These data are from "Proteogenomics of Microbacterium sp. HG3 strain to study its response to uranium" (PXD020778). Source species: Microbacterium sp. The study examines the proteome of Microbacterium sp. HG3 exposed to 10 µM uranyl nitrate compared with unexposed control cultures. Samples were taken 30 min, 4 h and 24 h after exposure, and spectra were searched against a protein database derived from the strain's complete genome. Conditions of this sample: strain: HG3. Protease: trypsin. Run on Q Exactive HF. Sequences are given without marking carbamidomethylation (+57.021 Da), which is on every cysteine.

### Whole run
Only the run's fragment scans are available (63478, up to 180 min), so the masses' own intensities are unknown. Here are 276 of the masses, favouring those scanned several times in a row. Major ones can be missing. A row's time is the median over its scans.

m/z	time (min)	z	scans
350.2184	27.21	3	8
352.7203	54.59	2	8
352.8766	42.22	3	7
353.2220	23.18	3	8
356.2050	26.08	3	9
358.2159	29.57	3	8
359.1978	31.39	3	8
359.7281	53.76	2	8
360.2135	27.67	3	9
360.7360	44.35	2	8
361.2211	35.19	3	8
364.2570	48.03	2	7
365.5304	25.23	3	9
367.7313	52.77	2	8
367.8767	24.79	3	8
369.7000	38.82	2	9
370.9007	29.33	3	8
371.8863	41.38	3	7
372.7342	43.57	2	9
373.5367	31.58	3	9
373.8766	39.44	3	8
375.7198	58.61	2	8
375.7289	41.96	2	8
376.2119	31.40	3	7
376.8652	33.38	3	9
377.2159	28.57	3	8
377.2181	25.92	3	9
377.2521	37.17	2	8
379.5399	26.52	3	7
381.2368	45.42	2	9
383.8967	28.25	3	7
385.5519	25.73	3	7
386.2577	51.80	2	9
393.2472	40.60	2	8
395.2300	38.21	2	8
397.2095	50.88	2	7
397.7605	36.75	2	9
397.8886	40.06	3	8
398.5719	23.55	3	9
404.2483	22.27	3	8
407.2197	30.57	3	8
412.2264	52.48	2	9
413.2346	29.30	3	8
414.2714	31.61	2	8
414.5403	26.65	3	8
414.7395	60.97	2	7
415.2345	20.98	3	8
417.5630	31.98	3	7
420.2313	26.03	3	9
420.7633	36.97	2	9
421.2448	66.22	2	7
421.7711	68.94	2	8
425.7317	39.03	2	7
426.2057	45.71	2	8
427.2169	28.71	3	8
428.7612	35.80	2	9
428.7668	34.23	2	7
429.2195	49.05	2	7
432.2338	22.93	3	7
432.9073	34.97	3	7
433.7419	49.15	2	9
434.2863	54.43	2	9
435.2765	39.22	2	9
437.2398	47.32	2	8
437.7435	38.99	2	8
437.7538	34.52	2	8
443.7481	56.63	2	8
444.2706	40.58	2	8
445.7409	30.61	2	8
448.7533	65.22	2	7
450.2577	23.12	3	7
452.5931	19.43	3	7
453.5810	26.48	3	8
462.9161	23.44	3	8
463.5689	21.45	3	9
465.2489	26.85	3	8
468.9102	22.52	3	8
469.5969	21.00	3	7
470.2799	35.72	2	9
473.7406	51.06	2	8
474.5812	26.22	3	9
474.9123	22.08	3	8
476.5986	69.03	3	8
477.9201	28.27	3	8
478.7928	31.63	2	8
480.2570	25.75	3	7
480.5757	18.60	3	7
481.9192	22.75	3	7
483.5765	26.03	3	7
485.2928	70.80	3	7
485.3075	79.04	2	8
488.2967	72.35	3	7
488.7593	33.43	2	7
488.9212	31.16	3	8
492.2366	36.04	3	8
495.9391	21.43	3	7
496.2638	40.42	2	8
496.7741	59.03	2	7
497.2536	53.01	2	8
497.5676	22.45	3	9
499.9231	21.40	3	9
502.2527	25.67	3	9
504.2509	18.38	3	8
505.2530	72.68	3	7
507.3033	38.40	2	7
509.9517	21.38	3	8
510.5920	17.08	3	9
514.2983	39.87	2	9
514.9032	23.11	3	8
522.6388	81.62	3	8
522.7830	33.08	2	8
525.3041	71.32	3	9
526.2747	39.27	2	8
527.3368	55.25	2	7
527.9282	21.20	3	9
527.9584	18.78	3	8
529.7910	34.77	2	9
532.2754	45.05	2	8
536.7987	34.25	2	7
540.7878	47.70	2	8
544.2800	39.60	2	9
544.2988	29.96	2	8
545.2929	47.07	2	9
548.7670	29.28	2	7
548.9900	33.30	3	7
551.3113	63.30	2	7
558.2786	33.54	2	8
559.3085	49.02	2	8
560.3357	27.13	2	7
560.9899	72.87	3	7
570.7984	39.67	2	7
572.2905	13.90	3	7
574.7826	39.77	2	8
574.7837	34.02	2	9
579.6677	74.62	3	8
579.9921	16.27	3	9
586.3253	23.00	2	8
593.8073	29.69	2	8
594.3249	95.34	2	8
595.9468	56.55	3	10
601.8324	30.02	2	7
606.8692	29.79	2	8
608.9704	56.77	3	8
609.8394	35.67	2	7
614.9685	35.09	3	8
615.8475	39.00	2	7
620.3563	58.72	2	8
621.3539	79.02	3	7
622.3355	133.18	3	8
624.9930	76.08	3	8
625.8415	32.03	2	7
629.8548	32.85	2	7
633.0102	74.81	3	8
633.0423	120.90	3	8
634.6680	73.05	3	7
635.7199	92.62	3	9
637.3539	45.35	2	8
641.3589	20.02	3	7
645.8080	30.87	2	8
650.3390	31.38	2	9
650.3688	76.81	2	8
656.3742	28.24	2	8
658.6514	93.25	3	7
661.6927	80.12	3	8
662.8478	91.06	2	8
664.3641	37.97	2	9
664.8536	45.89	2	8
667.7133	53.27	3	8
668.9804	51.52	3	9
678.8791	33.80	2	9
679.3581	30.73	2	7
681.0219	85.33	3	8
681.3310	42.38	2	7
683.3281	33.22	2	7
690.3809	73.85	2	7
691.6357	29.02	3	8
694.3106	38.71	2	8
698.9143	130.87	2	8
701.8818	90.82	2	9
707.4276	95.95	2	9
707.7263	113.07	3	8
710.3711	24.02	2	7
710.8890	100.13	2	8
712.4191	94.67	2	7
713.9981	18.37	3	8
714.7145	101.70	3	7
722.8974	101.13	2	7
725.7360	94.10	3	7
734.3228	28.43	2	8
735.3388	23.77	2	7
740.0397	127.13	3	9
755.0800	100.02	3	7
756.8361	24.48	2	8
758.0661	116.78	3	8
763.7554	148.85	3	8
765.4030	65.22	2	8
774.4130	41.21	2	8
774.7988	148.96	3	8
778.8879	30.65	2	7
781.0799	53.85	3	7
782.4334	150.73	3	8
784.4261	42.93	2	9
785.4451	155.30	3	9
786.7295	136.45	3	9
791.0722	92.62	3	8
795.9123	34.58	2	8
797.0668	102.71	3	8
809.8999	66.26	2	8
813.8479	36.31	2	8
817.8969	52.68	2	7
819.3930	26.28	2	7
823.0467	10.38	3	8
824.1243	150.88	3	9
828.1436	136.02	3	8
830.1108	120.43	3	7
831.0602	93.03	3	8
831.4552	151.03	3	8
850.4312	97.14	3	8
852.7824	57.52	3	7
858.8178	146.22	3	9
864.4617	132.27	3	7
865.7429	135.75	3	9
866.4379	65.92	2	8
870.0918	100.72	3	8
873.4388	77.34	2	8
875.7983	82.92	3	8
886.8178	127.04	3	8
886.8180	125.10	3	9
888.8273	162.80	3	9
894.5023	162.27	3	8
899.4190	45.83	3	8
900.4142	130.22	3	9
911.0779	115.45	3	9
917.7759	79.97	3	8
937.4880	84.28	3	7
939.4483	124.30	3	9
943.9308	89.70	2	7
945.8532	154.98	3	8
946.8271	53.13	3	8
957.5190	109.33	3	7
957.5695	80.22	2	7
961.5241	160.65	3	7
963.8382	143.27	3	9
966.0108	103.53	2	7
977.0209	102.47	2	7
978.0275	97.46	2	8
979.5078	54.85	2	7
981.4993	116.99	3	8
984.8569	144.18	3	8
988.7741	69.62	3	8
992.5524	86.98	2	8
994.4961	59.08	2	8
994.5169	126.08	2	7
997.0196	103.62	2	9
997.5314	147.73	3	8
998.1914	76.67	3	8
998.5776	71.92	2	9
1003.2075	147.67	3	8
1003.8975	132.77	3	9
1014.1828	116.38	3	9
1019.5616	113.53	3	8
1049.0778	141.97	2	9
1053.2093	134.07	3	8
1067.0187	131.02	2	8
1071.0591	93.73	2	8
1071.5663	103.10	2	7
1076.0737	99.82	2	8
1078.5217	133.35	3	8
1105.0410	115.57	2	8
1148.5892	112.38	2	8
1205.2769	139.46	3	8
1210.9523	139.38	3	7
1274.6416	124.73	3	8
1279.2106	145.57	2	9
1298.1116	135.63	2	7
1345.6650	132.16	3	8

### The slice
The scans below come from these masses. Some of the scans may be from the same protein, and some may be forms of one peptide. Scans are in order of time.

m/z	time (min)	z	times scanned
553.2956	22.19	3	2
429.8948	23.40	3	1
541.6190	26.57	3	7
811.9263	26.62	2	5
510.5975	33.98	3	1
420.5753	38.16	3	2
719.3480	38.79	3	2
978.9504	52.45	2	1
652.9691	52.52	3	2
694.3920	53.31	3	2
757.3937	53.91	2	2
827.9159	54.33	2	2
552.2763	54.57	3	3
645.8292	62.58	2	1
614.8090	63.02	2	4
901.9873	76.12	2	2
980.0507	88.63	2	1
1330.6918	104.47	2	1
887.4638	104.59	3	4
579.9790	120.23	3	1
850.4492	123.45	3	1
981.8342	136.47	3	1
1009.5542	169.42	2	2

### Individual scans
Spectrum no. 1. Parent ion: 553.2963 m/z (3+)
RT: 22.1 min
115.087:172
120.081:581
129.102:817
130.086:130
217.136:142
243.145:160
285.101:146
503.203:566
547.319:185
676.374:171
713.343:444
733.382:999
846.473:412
ID: FAHM(ox)PLVLGETGNKK
Conf.: probable, 90%
Fragment matches: 547.32 (y5) | 676.37 (y6) | 733.38 (y7) | 846.47 (y8) | 503.20 (b4) | 713.34 (b6) | 129.10 (y1-H2O) | 130.09 (y1-NH3) | 243.15 (NK internal) | 285.10 (HM(ox) internal) | 120.08 (Imm-F)

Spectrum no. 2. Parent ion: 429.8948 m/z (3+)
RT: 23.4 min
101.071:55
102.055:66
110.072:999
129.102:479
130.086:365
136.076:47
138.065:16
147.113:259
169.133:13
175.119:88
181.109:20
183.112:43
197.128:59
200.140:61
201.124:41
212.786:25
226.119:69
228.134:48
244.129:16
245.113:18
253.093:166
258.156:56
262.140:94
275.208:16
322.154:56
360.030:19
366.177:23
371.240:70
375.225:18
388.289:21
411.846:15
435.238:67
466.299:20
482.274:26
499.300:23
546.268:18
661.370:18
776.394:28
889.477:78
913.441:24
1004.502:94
ID: HDIYREVIDK
Conf.: confident, 99%
Fragment matches: 147.11 (y1) | 262.14 (y2) | 375.23 (y3) | 253.09 (b2) | 366.18 (b3) | 913.44 (b7) | 129.10 (y1-H2O) | 130.09 (y1-NH3) | 244.13 (y2-H2O) | 245.11 (y2-NH3) | 102.06 (Imm-E) | 110.07 (Imm-H) | 136.08 (Imm-Y)

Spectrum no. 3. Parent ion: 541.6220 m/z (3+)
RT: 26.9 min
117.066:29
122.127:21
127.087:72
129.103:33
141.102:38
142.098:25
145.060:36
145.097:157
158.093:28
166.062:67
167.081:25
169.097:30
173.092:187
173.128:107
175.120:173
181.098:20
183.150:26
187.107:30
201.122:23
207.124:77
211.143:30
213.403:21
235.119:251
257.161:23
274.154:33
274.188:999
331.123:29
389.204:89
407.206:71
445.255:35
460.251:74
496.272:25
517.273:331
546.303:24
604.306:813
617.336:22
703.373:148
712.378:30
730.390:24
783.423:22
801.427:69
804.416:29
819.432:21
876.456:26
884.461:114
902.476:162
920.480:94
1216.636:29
ID: ATPHPLTTTVSGADVR
Conf.: confident, 99%
Fragment matches: 175.12 (y1) | 274.19 (y2) | 460.25 (y4) | 517.27 (y5) | 604.31 (y6) | 703.37 (y7) | 804.42 (y8) | 1216.64 (y12) | 173.09 (b2) | 407.21 (b4) | 617.34 (b6) | 819.43 (b8) | 920.48 (b9) | 158.09 (y1-NH3) | 257.16 (y2-NH3) | 801.43 (b8-H2O) | 902.48 (b9-H2O) | 145.10 (a2) | 117.07 (SG-CO internal) | 145.06 (SG internal) | 169.10 (VS-H2O internal) | 173.13 (TV-CO internal) | 183.15 (PL-CO internal) | 187.11 (VS internal) | 201.12 (TV internal) | 207.12 (PH-CO internal) | 211.14 (PL internal) | 235.12 (PH internal) | 331.12 (SGAD internal) | 389.20 (TTVS internal) | 445.26 (PHPL internal) | 546.30 (PHPLT internal)

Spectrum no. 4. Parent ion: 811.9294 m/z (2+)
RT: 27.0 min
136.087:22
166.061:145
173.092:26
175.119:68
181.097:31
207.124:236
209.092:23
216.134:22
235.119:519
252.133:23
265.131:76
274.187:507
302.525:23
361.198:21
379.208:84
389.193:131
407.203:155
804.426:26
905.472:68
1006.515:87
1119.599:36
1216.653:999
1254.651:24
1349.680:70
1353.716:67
The same neutral mass as scan 3, in a different charge state and at about the same time. Shared peaks include scan 3's b2, b4, y1, y2, y8 and y12.
ID: ATPHPLTTTVSGADVR
Conf.: confident, 99%
Fragment matches: 175.12 (y1) | 274.19 (y2) | 804.43 (y8) | 905.47 (y9) | 1006.52 (y10) | 1119.60 (y11) | 1216.65 (y12) | 1353.72 (y13) | 173.09 (b2) | 407.20 (b4) | 1349.68 (b14) | 252.13 (b3-H2O) | 389.19 (b4-H2O) | 379.21 (a4) | 207.12 (PH-CO internal) | 235.12 (PH internal)

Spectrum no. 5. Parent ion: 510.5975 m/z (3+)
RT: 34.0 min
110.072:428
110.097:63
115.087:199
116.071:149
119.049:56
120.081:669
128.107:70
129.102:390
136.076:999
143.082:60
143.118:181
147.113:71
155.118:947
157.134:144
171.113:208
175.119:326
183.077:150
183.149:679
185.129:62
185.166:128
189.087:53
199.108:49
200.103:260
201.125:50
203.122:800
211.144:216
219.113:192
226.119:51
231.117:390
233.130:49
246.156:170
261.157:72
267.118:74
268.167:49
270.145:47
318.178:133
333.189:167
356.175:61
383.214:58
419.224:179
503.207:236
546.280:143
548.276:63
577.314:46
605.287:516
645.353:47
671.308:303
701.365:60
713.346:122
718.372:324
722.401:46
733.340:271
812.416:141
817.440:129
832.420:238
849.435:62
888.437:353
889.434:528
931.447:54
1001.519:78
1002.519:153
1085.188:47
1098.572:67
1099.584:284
Compared with scan 1, the neutral mass is about 128.10 Da lighter. The peaks in common include that scan's b4 and b6. Shifted by that mass: that scan's y5 to 419.22 (y4 here), y6 to 548.28 (y5 here), y7 to 605.29 (y6 here), y8 to 718.37 (y7 here).
ID: FAHM(ox)PLVLGETGNK
Conf.: confident, 99%
Fragment matches: 147.11 (y1) | 261.16 (y2) | 318.18 (y3) | 419.22 (y4) | 548.28 (y5) | 605.29 (y6) | 718.37 (y7) | 817.44 (y8) | 219.11 (b2) | 356.18 (b3) | 503.21 (b4) | 713.35 (b6) | 812.42 (b7) | 129.10 (y1-H2O) | 110.07 (Imm-H) | 120.08 (Imm-F)

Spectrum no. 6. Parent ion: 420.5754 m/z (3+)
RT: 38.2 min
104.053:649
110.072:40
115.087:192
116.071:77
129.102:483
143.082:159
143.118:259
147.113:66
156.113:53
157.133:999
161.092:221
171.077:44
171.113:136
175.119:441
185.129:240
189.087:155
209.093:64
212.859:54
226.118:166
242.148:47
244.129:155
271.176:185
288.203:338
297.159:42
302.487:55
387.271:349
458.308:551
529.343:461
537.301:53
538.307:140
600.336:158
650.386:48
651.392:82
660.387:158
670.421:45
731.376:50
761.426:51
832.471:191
ID: AIDKATMAAVIR
Conf.: confident, 99%
Fragment matches: 175.12 (y1) | 288.20 (y2) | 387.27 (y3) | 458.31 (y4) | 529.34 (y5) | 660.39 (y6) | 832.47 (y8) | 185.13 (b2) | 600.34 (b6) | 731.38 (b7) | 271.18 (y2-NH3) | 157.13 (a2) | 115.09 (AA-CO internal) | 143.08 (AA internal) | 143.12 (AV-CO internal) | 171.11 (AV internal) | 242.15 (AAV internal) | 244.13 (DK internal) | 104.05 (Imm-M)

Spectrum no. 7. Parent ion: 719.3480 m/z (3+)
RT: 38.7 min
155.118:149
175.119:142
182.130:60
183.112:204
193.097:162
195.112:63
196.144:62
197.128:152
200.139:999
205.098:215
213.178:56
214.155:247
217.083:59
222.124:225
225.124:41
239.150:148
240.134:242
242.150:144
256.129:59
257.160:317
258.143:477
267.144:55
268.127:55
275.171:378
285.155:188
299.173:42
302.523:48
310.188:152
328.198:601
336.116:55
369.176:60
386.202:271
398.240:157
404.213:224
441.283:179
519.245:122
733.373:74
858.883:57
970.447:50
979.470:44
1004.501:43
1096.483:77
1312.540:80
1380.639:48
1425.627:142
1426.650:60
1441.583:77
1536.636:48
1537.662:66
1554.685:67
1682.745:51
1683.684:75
ID: AKQLGYDNFDRDLTDEQK
Conf.: confident, 99%
Fragment matches: 275.17 (y2) | 404.21 (y3) | 519.25 (y4) | 733.37 (y6) | 1004.50 (y8) | 1380.64 (y11) | 200.14 (b2) | 328.20 (b3) | 441.28 (b4) | 257.16 (y2-H2O) | 258.14 (y2-NH3) | 386.20 (y3-H2O) | 182.13 (b2-H2O) | 183.11 (b2-NH3) | 310.19 (b3-H2O) | 214.16 (QL-CO internal) | 217.08 (TD internal) | 242.15 (QL internal) | 299.17 (QLG internal) | 336.12 (GYD internal)

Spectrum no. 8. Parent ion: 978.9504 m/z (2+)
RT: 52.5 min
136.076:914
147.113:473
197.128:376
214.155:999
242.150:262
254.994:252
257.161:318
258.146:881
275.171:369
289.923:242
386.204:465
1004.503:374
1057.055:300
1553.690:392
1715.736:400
Compared with scan 7, the neutral mass is about 199.14 Da lighter. Recurring here: that scan's y2 and y8. Shifted by that mass: scan 7's b4 to 242.15 (b2 here).
ID: QLGYDNFDRDLTDEQK
Conf.: probable, 90%
Fragment matches: 147.11 (y1) | 275.17 (y2) | 1004.50 (y8) | 242.15 (b2) | 1553.69 (b13) | 257.16 (y2-H2O) | 258.15 (y2-NH3) | 386.20 (y3-H2O) | 214.16 (a2) | 136.08 (Imm-Y)

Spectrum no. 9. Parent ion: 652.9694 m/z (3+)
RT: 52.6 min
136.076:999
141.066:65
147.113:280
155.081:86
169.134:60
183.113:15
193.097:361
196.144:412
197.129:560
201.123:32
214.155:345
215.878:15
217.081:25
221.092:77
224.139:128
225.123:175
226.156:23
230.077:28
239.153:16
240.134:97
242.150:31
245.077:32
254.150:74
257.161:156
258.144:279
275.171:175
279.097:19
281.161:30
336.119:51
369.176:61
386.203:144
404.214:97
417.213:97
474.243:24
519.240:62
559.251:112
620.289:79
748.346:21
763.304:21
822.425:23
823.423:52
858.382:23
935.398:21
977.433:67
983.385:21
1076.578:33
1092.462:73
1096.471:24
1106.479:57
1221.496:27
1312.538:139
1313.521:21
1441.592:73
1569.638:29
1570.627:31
The same neutral mass as scan 8, in a different charge state and at about the same time. Shared peaks include that scan's b2, y1 and y2.
ID: QLGYDNFDRDLTDEQK
Conf.: probable, 90%
Fragment matches: 147.11 (y1) | 275.17 (y2) | 404.21 (y3) | 519.24 (y4) | 620.29 (y5) | 858.38 (y14++) | 242.15 (b2) | 257.16 (y2-H2O) | 258.14 (y2-NH3) | 386.20 (y3-H2O) | 224.14 (b2-H2O) | 225.12 (b2-NH3) | 281.16 (b3-H2O) | 559.25 (b5-H2O) | 935.40 (b8-H2O) | 214.16 (a2) | 193.10 (GY-CO internal) | 217.08 (TD internal) | 221.09 (GY internal) | 230.08 (DN internal) | 245.08 (DE internal) | 279.10 (YD internal) | 336.12 (GYD internal) | 136.08 (Imm-Y)

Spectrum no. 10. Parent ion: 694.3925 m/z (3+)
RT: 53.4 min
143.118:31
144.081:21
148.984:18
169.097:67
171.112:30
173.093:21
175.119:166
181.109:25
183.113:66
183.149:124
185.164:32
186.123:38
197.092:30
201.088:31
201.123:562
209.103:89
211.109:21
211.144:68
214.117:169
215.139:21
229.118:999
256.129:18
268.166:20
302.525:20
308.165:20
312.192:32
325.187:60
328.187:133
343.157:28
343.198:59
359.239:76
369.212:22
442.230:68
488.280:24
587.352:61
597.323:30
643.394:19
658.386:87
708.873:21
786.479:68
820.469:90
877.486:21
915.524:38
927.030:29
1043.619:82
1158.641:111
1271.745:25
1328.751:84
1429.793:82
ID: VEVNPLTGIDKEKAVEIAR
Conf.: confident, 99%
Fragment matches: 175.12 (y1) | 359.24 (y3) | 488.28 (y4) | 587.35 (y5) | 658.39 (y6) | 786.48 (y7) | 915.52 (y8) | 1043.62 (y9) | 1158.64 (y10) | 1271.75 (y11) | 1328.75 (y12) | 1429.79 (y13) | 820.47 (y15++) | 877.49 (y16++) | 927.03 (y17++) | 229.12 (b2) | 328.19 (b3) | 442.23 (b4) | 211.11 (b2-H2O) | 201.12 (a2) | 143.12 (GI-CO internal) | 171.11 (GI internal) | 183.15 (PL-CO internal) | 186.12 (VN-CO internal) | 211.14 (PL internal) | 214.12 (VN internal) | 215.14 (LT internal) | 312.19 (PLT internal) | 325.19 (NPL internal) | 369.21 (PLTG internal) | 597.32 (PLTGID internal)

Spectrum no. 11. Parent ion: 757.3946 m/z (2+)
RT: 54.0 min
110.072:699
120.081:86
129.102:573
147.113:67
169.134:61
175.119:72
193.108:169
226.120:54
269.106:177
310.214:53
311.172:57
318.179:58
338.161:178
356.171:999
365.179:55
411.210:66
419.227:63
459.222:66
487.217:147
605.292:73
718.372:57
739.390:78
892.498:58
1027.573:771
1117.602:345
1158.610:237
Compared with scan 5, the neutral mass is about 16.00 Da lighter. Shared peaks include that scan's b3, y1, y3, y4, y6 and y7. Shifted by that mass: scan 5's b4 to 487.22.
ID: FAHMPLVLGETGNK
Conf.: confident, 99%
Fragment matches: 147.11 (y1) | 318.18 (y3) | 419.23 (y4) | 605.29 (y6) | 718.37 (y7) | 1027.57 (y10) | 1158.61 (y11) | 356.17 (b3) | 487.22 (b4) | 129.10 (y1-H2O) | 338.16 (b3-H2O) | 459.22 (a4) | 269.11 (HM internal) | 310.21 (PLV internal) | 110.07 (Imm-H) | 120.08 (Imm-F)

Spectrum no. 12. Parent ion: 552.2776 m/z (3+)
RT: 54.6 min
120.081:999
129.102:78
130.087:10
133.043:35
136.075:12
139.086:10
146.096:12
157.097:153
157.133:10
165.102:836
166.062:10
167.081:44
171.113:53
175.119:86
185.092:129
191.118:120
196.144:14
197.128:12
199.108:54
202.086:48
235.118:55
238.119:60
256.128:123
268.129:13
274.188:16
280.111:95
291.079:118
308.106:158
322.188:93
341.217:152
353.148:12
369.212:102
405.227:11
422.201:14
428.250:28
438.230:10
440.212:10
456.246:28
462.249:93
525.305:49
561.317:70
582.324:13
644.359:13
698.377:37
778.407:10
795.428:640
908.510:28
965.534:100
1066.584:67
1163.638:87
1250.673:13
ID: FCPSPTGLPHVGMVR
Conf.: confident, 99%
Fragment matches: 175.12 (y1) | 274.19 (y2) | 405.23 (y3) | 462.25 (y4) | 561.32 (y5) | 698.38 (y6) | 795.43 (y7) | 908.51 (y8) | 965.53 (y9) | 1066.58 (y10) | 1163.64 (y11) | 582.32 (y11++) | 1250.67 (y12) | 308.11 (b2) | 778.41 (y7-NH3) | 280.11 (a2) | 129.10 (VG-CO internal) | 157.10 (VG internal) | 167.08 (PS-H2O internal) | 171.11 (GL internal) | 185.09 (PS internal) | 199.11 (PT internal) | 235.12 (PH internal) | 238.12 (PTG-H2O internal) | 256.13 (PTG internal) | 369.21 (PTGL internal) | 440.21 (PSPTG internal) | 120.08 (Imm-F) | 133.04 (Imm-C(cam))

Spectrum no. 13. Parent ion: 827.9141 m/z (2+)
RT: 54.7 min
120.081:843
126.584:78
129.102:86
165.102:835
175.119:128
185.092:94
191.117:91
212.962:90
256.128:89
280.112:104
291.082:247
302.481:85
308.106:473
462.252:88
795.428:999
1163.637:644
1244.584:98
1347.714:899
The same neutral mass as scan 12, at another charge and at about the same time. Shared peaks include that scan's b2, y1, y4, y7 and y11.
ID: FCPSPTGLPHVGMVR
Conf.: probable, 90%
Fragment matches: 175.12 (y1) | 462.25 (y4) | 795.43 (y7) | 1163.64 (y11) | 1347.71 (y13) | 308.11 (b2) | 280.11 (a2) | 185.09 (PS internal) | 256.13 (PTG internal) | 120.08 (Imm-F)

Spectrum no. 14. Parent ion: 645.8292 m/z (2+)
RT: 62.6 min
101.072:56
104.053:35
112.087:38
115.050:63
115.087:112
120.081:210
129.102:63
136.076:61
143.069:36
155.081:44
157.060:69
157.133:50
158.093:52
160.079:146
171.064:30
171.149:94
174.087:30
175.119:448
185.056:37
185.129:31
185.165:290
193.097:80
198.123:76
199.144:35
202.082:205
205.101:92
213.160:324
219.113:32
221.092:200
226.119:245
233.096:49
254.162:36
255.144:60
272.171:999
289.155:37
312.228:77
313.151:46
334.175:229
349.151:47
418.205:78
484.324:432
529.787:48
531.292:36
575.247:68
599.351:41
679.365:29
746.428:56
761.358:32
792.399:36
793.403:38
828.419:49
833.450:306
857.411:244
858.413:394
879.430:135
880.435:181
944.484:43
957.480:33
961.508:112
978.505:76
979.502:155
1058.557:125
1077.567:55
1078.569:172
ID: MTPQSFDPVLR
Conf.: confident, 99%
Fragment matches: 175.12 (y1) | 484.32 (y4) | 599.35 (y5) | 833.45 (y7) | 961.51 (y8) | 1058.56 (y9) | 529.79 (y9++) | 233.10 (b2) | 158.09 (y1-NH3) | 944.48 (y8-NH3) | 205.10 (a2) | 313.15 (PQS internal) | 575.25 (PQSFD internal) | 101.07 (Imm-Q) | 104.05 (Imm-M) | 112.09 (Imm-R-NH3) | 120.08 (Imm-F)

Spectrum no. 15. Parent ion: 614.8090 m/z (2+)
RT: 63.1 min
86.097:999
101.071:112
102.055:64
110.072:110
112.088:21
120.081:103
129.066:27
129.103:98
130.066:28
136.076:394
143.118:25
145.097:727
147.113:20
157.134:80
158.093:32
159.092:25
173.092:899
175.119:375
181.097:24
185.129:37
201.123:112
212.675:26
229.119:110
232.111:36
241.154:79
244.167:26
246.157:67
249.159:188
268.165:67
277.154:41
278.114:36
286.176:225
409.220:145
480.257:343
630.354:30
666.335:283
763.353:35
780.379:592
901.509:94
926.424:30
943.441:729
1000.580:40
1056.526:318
ID: TALYNWAYAR
Conf.: confident, 99%
Fragment matches: 175.12 (y1) | 246.16 (y2) | 409.22 (y3) | 480.26 (y4) | 666.34 (y5) | 780.38 (y6) | 943.44 (y7) | 1056.53 (y8) | 173.09 (b2) | 286.18 (b3) | 158.09 (y1-NH3) | 763.35 (y6-NH3) | 926.42 (y7-NH3) | 268.17 (b3-H2O) | 145.10 (a2) | 157.13 (AL-CO internal) | 185.13 (AL internal) | 249.16 (LY-CO internal) | 277.15 (LY internal) | 278.11 (YN internal) | 86.10 (Imm-L/I) | 112.09 (Imm-R-NH3) | 136.08 (Imm-Y) | 159.09 (Imm-W)

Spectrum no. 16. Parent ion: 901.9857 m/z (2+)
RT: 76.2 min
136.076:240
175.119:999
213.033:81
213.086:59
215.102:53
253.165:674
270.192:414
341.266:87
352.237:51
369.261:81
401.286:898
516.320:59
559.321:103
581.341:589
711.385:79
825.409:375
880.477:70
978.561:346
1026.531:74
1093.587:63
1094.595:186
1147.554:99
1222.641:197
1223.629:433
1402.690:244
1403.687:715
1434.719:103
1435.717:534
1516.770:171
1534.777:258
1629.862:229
ID: LRVPDEDVTYVDLIR
Conf.: confident, 99%
Fragment matches: 175.12 (y1) | 401.29 (y3) | 516.32 (y4) | 978.56 (y8) | 1093.59 (y9) | 1222.64 (y10) | 1434.72 (y12) | 270.19 (b2) | 369.26 (b3) | 581.34 (b5) | 825.41 (b7) | 1402.69 (b12) | 253.17 (b2-NH3) | 352.24 (b3-NH3) | 341.27 (a3) | 213.09 (PD internal) | 215.10 (DV internal) | 136.08 (Imm-Y)

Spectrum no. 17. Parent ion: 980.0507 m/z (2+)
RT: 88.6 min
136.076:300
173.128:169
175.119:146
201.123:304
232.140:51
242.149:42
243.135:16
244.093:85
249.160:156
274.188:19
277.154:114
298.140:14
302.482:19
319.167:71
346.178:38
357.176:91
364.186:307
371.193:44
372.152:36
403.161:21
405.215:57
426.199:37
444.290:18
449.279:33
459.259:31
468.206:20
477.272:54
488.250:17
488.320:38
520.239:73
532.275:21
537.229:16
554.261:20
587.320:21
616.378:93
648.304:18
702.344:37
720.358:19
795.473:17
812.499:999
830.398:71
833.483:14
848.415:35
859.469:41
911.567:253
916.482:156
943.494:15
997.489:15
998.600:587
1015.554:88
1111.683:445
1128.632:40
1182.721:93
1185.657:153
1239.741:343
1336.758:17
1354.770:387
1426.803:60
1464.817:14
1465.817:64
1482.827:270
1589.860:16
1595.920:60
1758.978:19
ID: TVYLQDGALSVPVGATLVR
Conf.: confident, 99%
Fragment matches: 175.12 (y1) | 274.19 (y2) | 488.32 (y4) | 616.38 (y6) | 812.50 (y8) | 911.57 (y9) | 998.60 (y10) | 1111.68 (y11) | 1182.72 (y12) | 1239.74 (y13) | 1354.77 (y14) | 1482.83 (y15) | 1595.92 (y16) | 1758.98 (y17) | 201.12 (b2) | 364.19 (b3) | 477.27 (b4) | 720.36 (b6) | 848.42 (b8) | 795.47 (y8-NH3) | 1336.76 (y14-H2O) | 1464.82 (y15-H2O) | 346.18 (b3-H2O) | 459.26 (b4-H2O) | 587.32 (b5-H2O) | 702.34 (b6-H2O) | 830.40 (b8-H2O) | 943.49 (b9-H2O) | 173.13 (a2) | 449.28 (a4) | 242.15 (LQ internal) | 244.09 (QD internal) | 249.16 (YL-CO internal) | 277.15 (YL internal) | 357.18 (LQD internal) | 372.15 (QDGA internal) | 405.22 (YLQ internal) | 520.24 (YLQD internal) | 136.08 (Imm-Y)
Looks chimeric with: LEQYAGLGLVGGATGELVGR/2 at m/z 980.52, with 232.14 (y2) | 243.14 (b2) | 371.19 (b3) | 444.29 (y4) | 859.47 (y9) | 916.48 (y10) | 1015.55 (y11) | 1128.63 (y12) | 1185.66 (y13) | 1426.80 (y16) | 1589.86 (y17)

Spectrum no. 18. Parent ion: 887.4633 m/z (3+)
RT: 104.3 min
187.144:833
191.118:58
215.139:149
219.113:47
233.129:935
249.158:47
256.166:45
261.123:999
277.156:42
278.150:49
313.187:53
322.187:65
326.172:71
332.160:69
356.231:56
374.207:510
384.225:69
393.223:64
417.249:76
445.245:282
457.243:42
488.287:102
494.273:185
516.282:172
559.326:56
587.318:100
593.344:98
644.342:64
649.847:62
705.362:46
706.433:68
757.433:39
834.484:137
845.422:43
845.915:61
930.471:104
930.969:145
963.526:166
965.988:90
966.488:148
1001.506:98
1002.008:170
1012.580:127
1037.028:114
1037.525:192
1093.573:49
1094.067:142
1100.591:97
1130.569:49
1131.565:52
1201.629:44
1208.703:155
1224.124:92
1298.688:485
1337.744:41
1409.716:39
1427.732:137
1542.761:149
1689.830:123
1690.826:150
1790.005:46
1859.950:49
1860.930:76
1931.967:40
ID: TIPYLAAAGLFDEPTHEQLVTAFR
Conf.: confident, 99%
Fragment matches: 322.19 (y2) | 393.22 (y3) | 494.27 (y4) | 593.34 (y5) | 706.43 (y6) | 834.48 (y7) | 963.53 (y8) | 1100.59 (y9) | 1201.63 (y10) | 1298.69 (y11) | 649.85 (y11++) | 1427.73 (y12) | 1542.76 (y13) | 1689.83 (y14) | 845.42 (y14++) | 1859.95 (y16) | 930.47 (y16++) | 965.99 (y17++) | 1001.51 (y18++) | 1037.03 (y19++) | 1093.57 (y20++) | 215.14 (b2) | 1409.72 (y12-H2O) | 705.36 (y12-H2O++) | 457.24 (b4-H2O) | 187.14 (a2) | 256.17 (LAA internal) | 313.19 (AAGL internal) | 374.21 (IPY internal) | 445.25 (PYLA internal) | 516.28 (PYLAA internal) | 587.32 (PYLAAA internal) | 930.97 (y16++ iso1) | 966.49 (y17++ iso1) | 1002.01 (y18++ iso1) | 1037.53 (y19++ iso1) | 1690.83 (y14 iso1)
Looks chimeric with: AFGSAPIDLPLELEPVPGAEKLELR/3 at m/z 887.82, with 219.11 (b2) | 417.25 (y3) | 644.34 (b7) | 1012.58 (y9) | 1208.70 (y11) | 1337.74 (y12) | 1790.01 (y16)

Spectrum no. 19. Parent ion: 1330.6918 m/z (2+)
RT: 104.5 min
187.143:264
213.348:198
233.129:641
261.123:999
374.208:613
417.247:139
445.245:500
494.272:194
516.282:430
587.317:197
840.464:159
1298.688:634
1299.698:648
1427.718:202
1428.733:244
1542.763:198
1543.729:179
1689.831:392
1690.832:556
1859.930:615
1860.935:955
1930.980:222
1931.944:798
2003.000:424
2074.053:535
The same neutral mass as scan 18, at another charge and at about the same time. The peaks in common include scan 18's y4, y11, y12, y13, y14 and y16.
ID: TIPYLAAAGLFDEPTHEQLVTAFR
Conf.: probable, 90%
Fragment matches: 494.27 (y4) | 1298.69 (y11) | 1427.72 (y12) | 1542.76 (y13) | 1689.83 (y14) | 1859.93 (y16) | 1930.98 (y17) | 840.46 (b9-H2O) | 187.14 (a2) | 374.21 (IPY internal) | 445.25 (PYLA internal) | 516.28 (PYLAA internal) | 587.32 (PYLAAA internal) | 1299.70 (y11 iso1) | 1428.73 (y12 iso1) | 1690.83 (y14 iso1) | 1860.94 (y16 iso1)

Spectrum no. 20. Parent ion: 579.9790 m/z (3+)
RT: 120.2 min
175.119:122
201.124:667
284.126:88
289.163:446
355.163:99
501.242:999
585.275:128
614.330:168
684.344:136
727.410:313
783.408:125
ID: DLPADAVMVVLLPDGGR
Conf.: probable, 90%
Fragment matches: 175.12 (y1) | 289.16 (y3) | 501.24 (y5) | 614.33 (y6) | 727.41 (y7) | 201.12 (a2) | 284.13 (PAD internal) | 355.16 (PADA internal) | 585.28 (PADAVM internal)

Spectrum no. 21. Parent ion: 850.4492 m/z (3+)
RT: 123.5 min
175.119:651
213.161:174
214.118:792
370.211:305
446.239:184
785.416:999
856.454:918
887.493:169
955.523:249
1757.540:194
ID: GGVVGVVSGGFHEILDAVAPELGVDR
Conf.: probable, 90%
Fragment matches: 175.12 (y1) | 446.24 (y4) | 785.42 (y7) | 856.45 (y8) | 955.52 (y9) | 214.12 (b3) | 370.21 (b5)

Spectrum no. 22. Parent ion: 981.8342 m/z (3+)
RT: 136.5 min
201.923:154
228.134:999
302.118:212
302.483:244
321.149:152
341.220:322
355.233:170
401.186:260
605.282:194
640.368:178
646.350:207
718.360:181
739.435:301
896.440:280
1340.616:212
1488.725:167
ID: VQLLGEVPGM(ox)VGFLFTDEVSYAEDALK
Conf.: probable, 90%
Fragment matches: 646.35 (y6) | 896.44 (y8) | 1340.62 (y12) | 228.13 (b2) | 341.22 (b3) | 640.37 (b6) | 739.44 (b7) | 302.12 (PGM(ox) internal) | 355.23 (QLL internal) | 401.19 (VPGM(ox) internal)

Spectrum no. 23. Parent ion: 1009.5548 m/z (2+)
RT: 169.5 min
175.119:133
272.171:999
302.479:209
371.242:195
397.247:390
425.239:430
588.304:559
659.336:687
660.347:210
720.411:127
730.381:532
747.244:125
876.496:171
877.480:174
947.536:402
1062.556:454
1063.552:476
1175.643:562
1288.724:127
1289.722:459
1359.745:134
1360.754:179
ID: (pyro)-QLSLYAALIDAGVTTFVPR
Conf.: confident, 99%
Fragment matches: 175.12 (y1) | 272.17 (y2) | 371.24 (y3) | 720.41 (y6) | 876.50 (y8) | 947.54 (y9) | 1062.56 (y10) | 1175.64 (y11) | 1288.72 (y12) | 1359.75 (y13) | 425.24 (b4) | 588.30 (b5) | 659.34 (b6) | 730.38 (b7) | 397.25 (a4) | 1063.55 (y10 iso1) | 1360.75 (y13 iso1)

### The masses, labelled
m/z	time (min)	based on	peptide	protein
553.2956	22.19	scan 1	FAHM(ox)PLVLGETGNKK	gltX
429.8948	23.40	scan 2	HDIYREVIDK	gltX
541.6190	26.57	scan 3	ATPHPLTTTVSGADVR	gltX
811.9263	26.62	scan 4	ATPHPLTTTVSGADVR	gltX
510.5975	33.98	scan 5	FAHM(ox)PLVLGETGNK	gltX
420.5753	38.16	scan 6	AIDKATMAAVIR	-
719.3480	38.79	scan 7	AKQLGYDNFDRDLTDEQK	gltX
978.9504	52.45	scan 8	QLGYDNFDRDLTDEQK	gltX
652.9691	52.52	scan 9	QLGYDNFDRDLTDEQK	gltX
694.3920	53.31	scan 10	VEVNPLTGIDKEKAVEIAR	-
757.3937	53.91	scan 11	FAHMPLVLGETGNK	gltX
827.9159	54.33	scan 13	FCPSPTGLPHVGMVR	gltX
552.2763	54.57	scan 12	FCPSPTGLPHVGMVR	gltX
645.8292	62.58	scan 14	MTPQSFDPVLR	-
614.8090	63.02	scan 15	TALYNWAYAR	gltX
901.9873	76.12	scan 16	LRVPDEDVTYVDLIR	gltX
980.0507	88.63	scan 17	TVYLQDGALSVPVGATLVR	-
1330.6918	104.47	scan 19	TIPYLAAAGLFDEPTHEQLVTAFR	gltX
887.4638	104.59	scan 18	TIPYLAAAGLFDEPTHEQLVTAFR	gltX
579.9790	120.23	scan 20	DLPADAVMVVLLPDGGR	-
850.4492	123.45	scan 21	GGVVGVVSGGFHEILDAVAPELGVDR	-
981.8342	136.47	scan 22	VQLLGEVPGM(ox)VGFLFTDEVSYAEDALK	a variant or close relative of gltX
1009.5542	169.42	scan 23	(pyro)-QLSLYAALIDAGVTTFVPR	gltX

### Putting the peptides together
- Scans 1, 2, 3, 4, 5, 7, 8, 9, 11, 12, 13, 15, 16, 18, 19, 22 and 23: 12 peptides of Glutamate--tRNA ligase (gltX, A0A4Y4B246, Microbacterium maritypicum) or of its close relatives.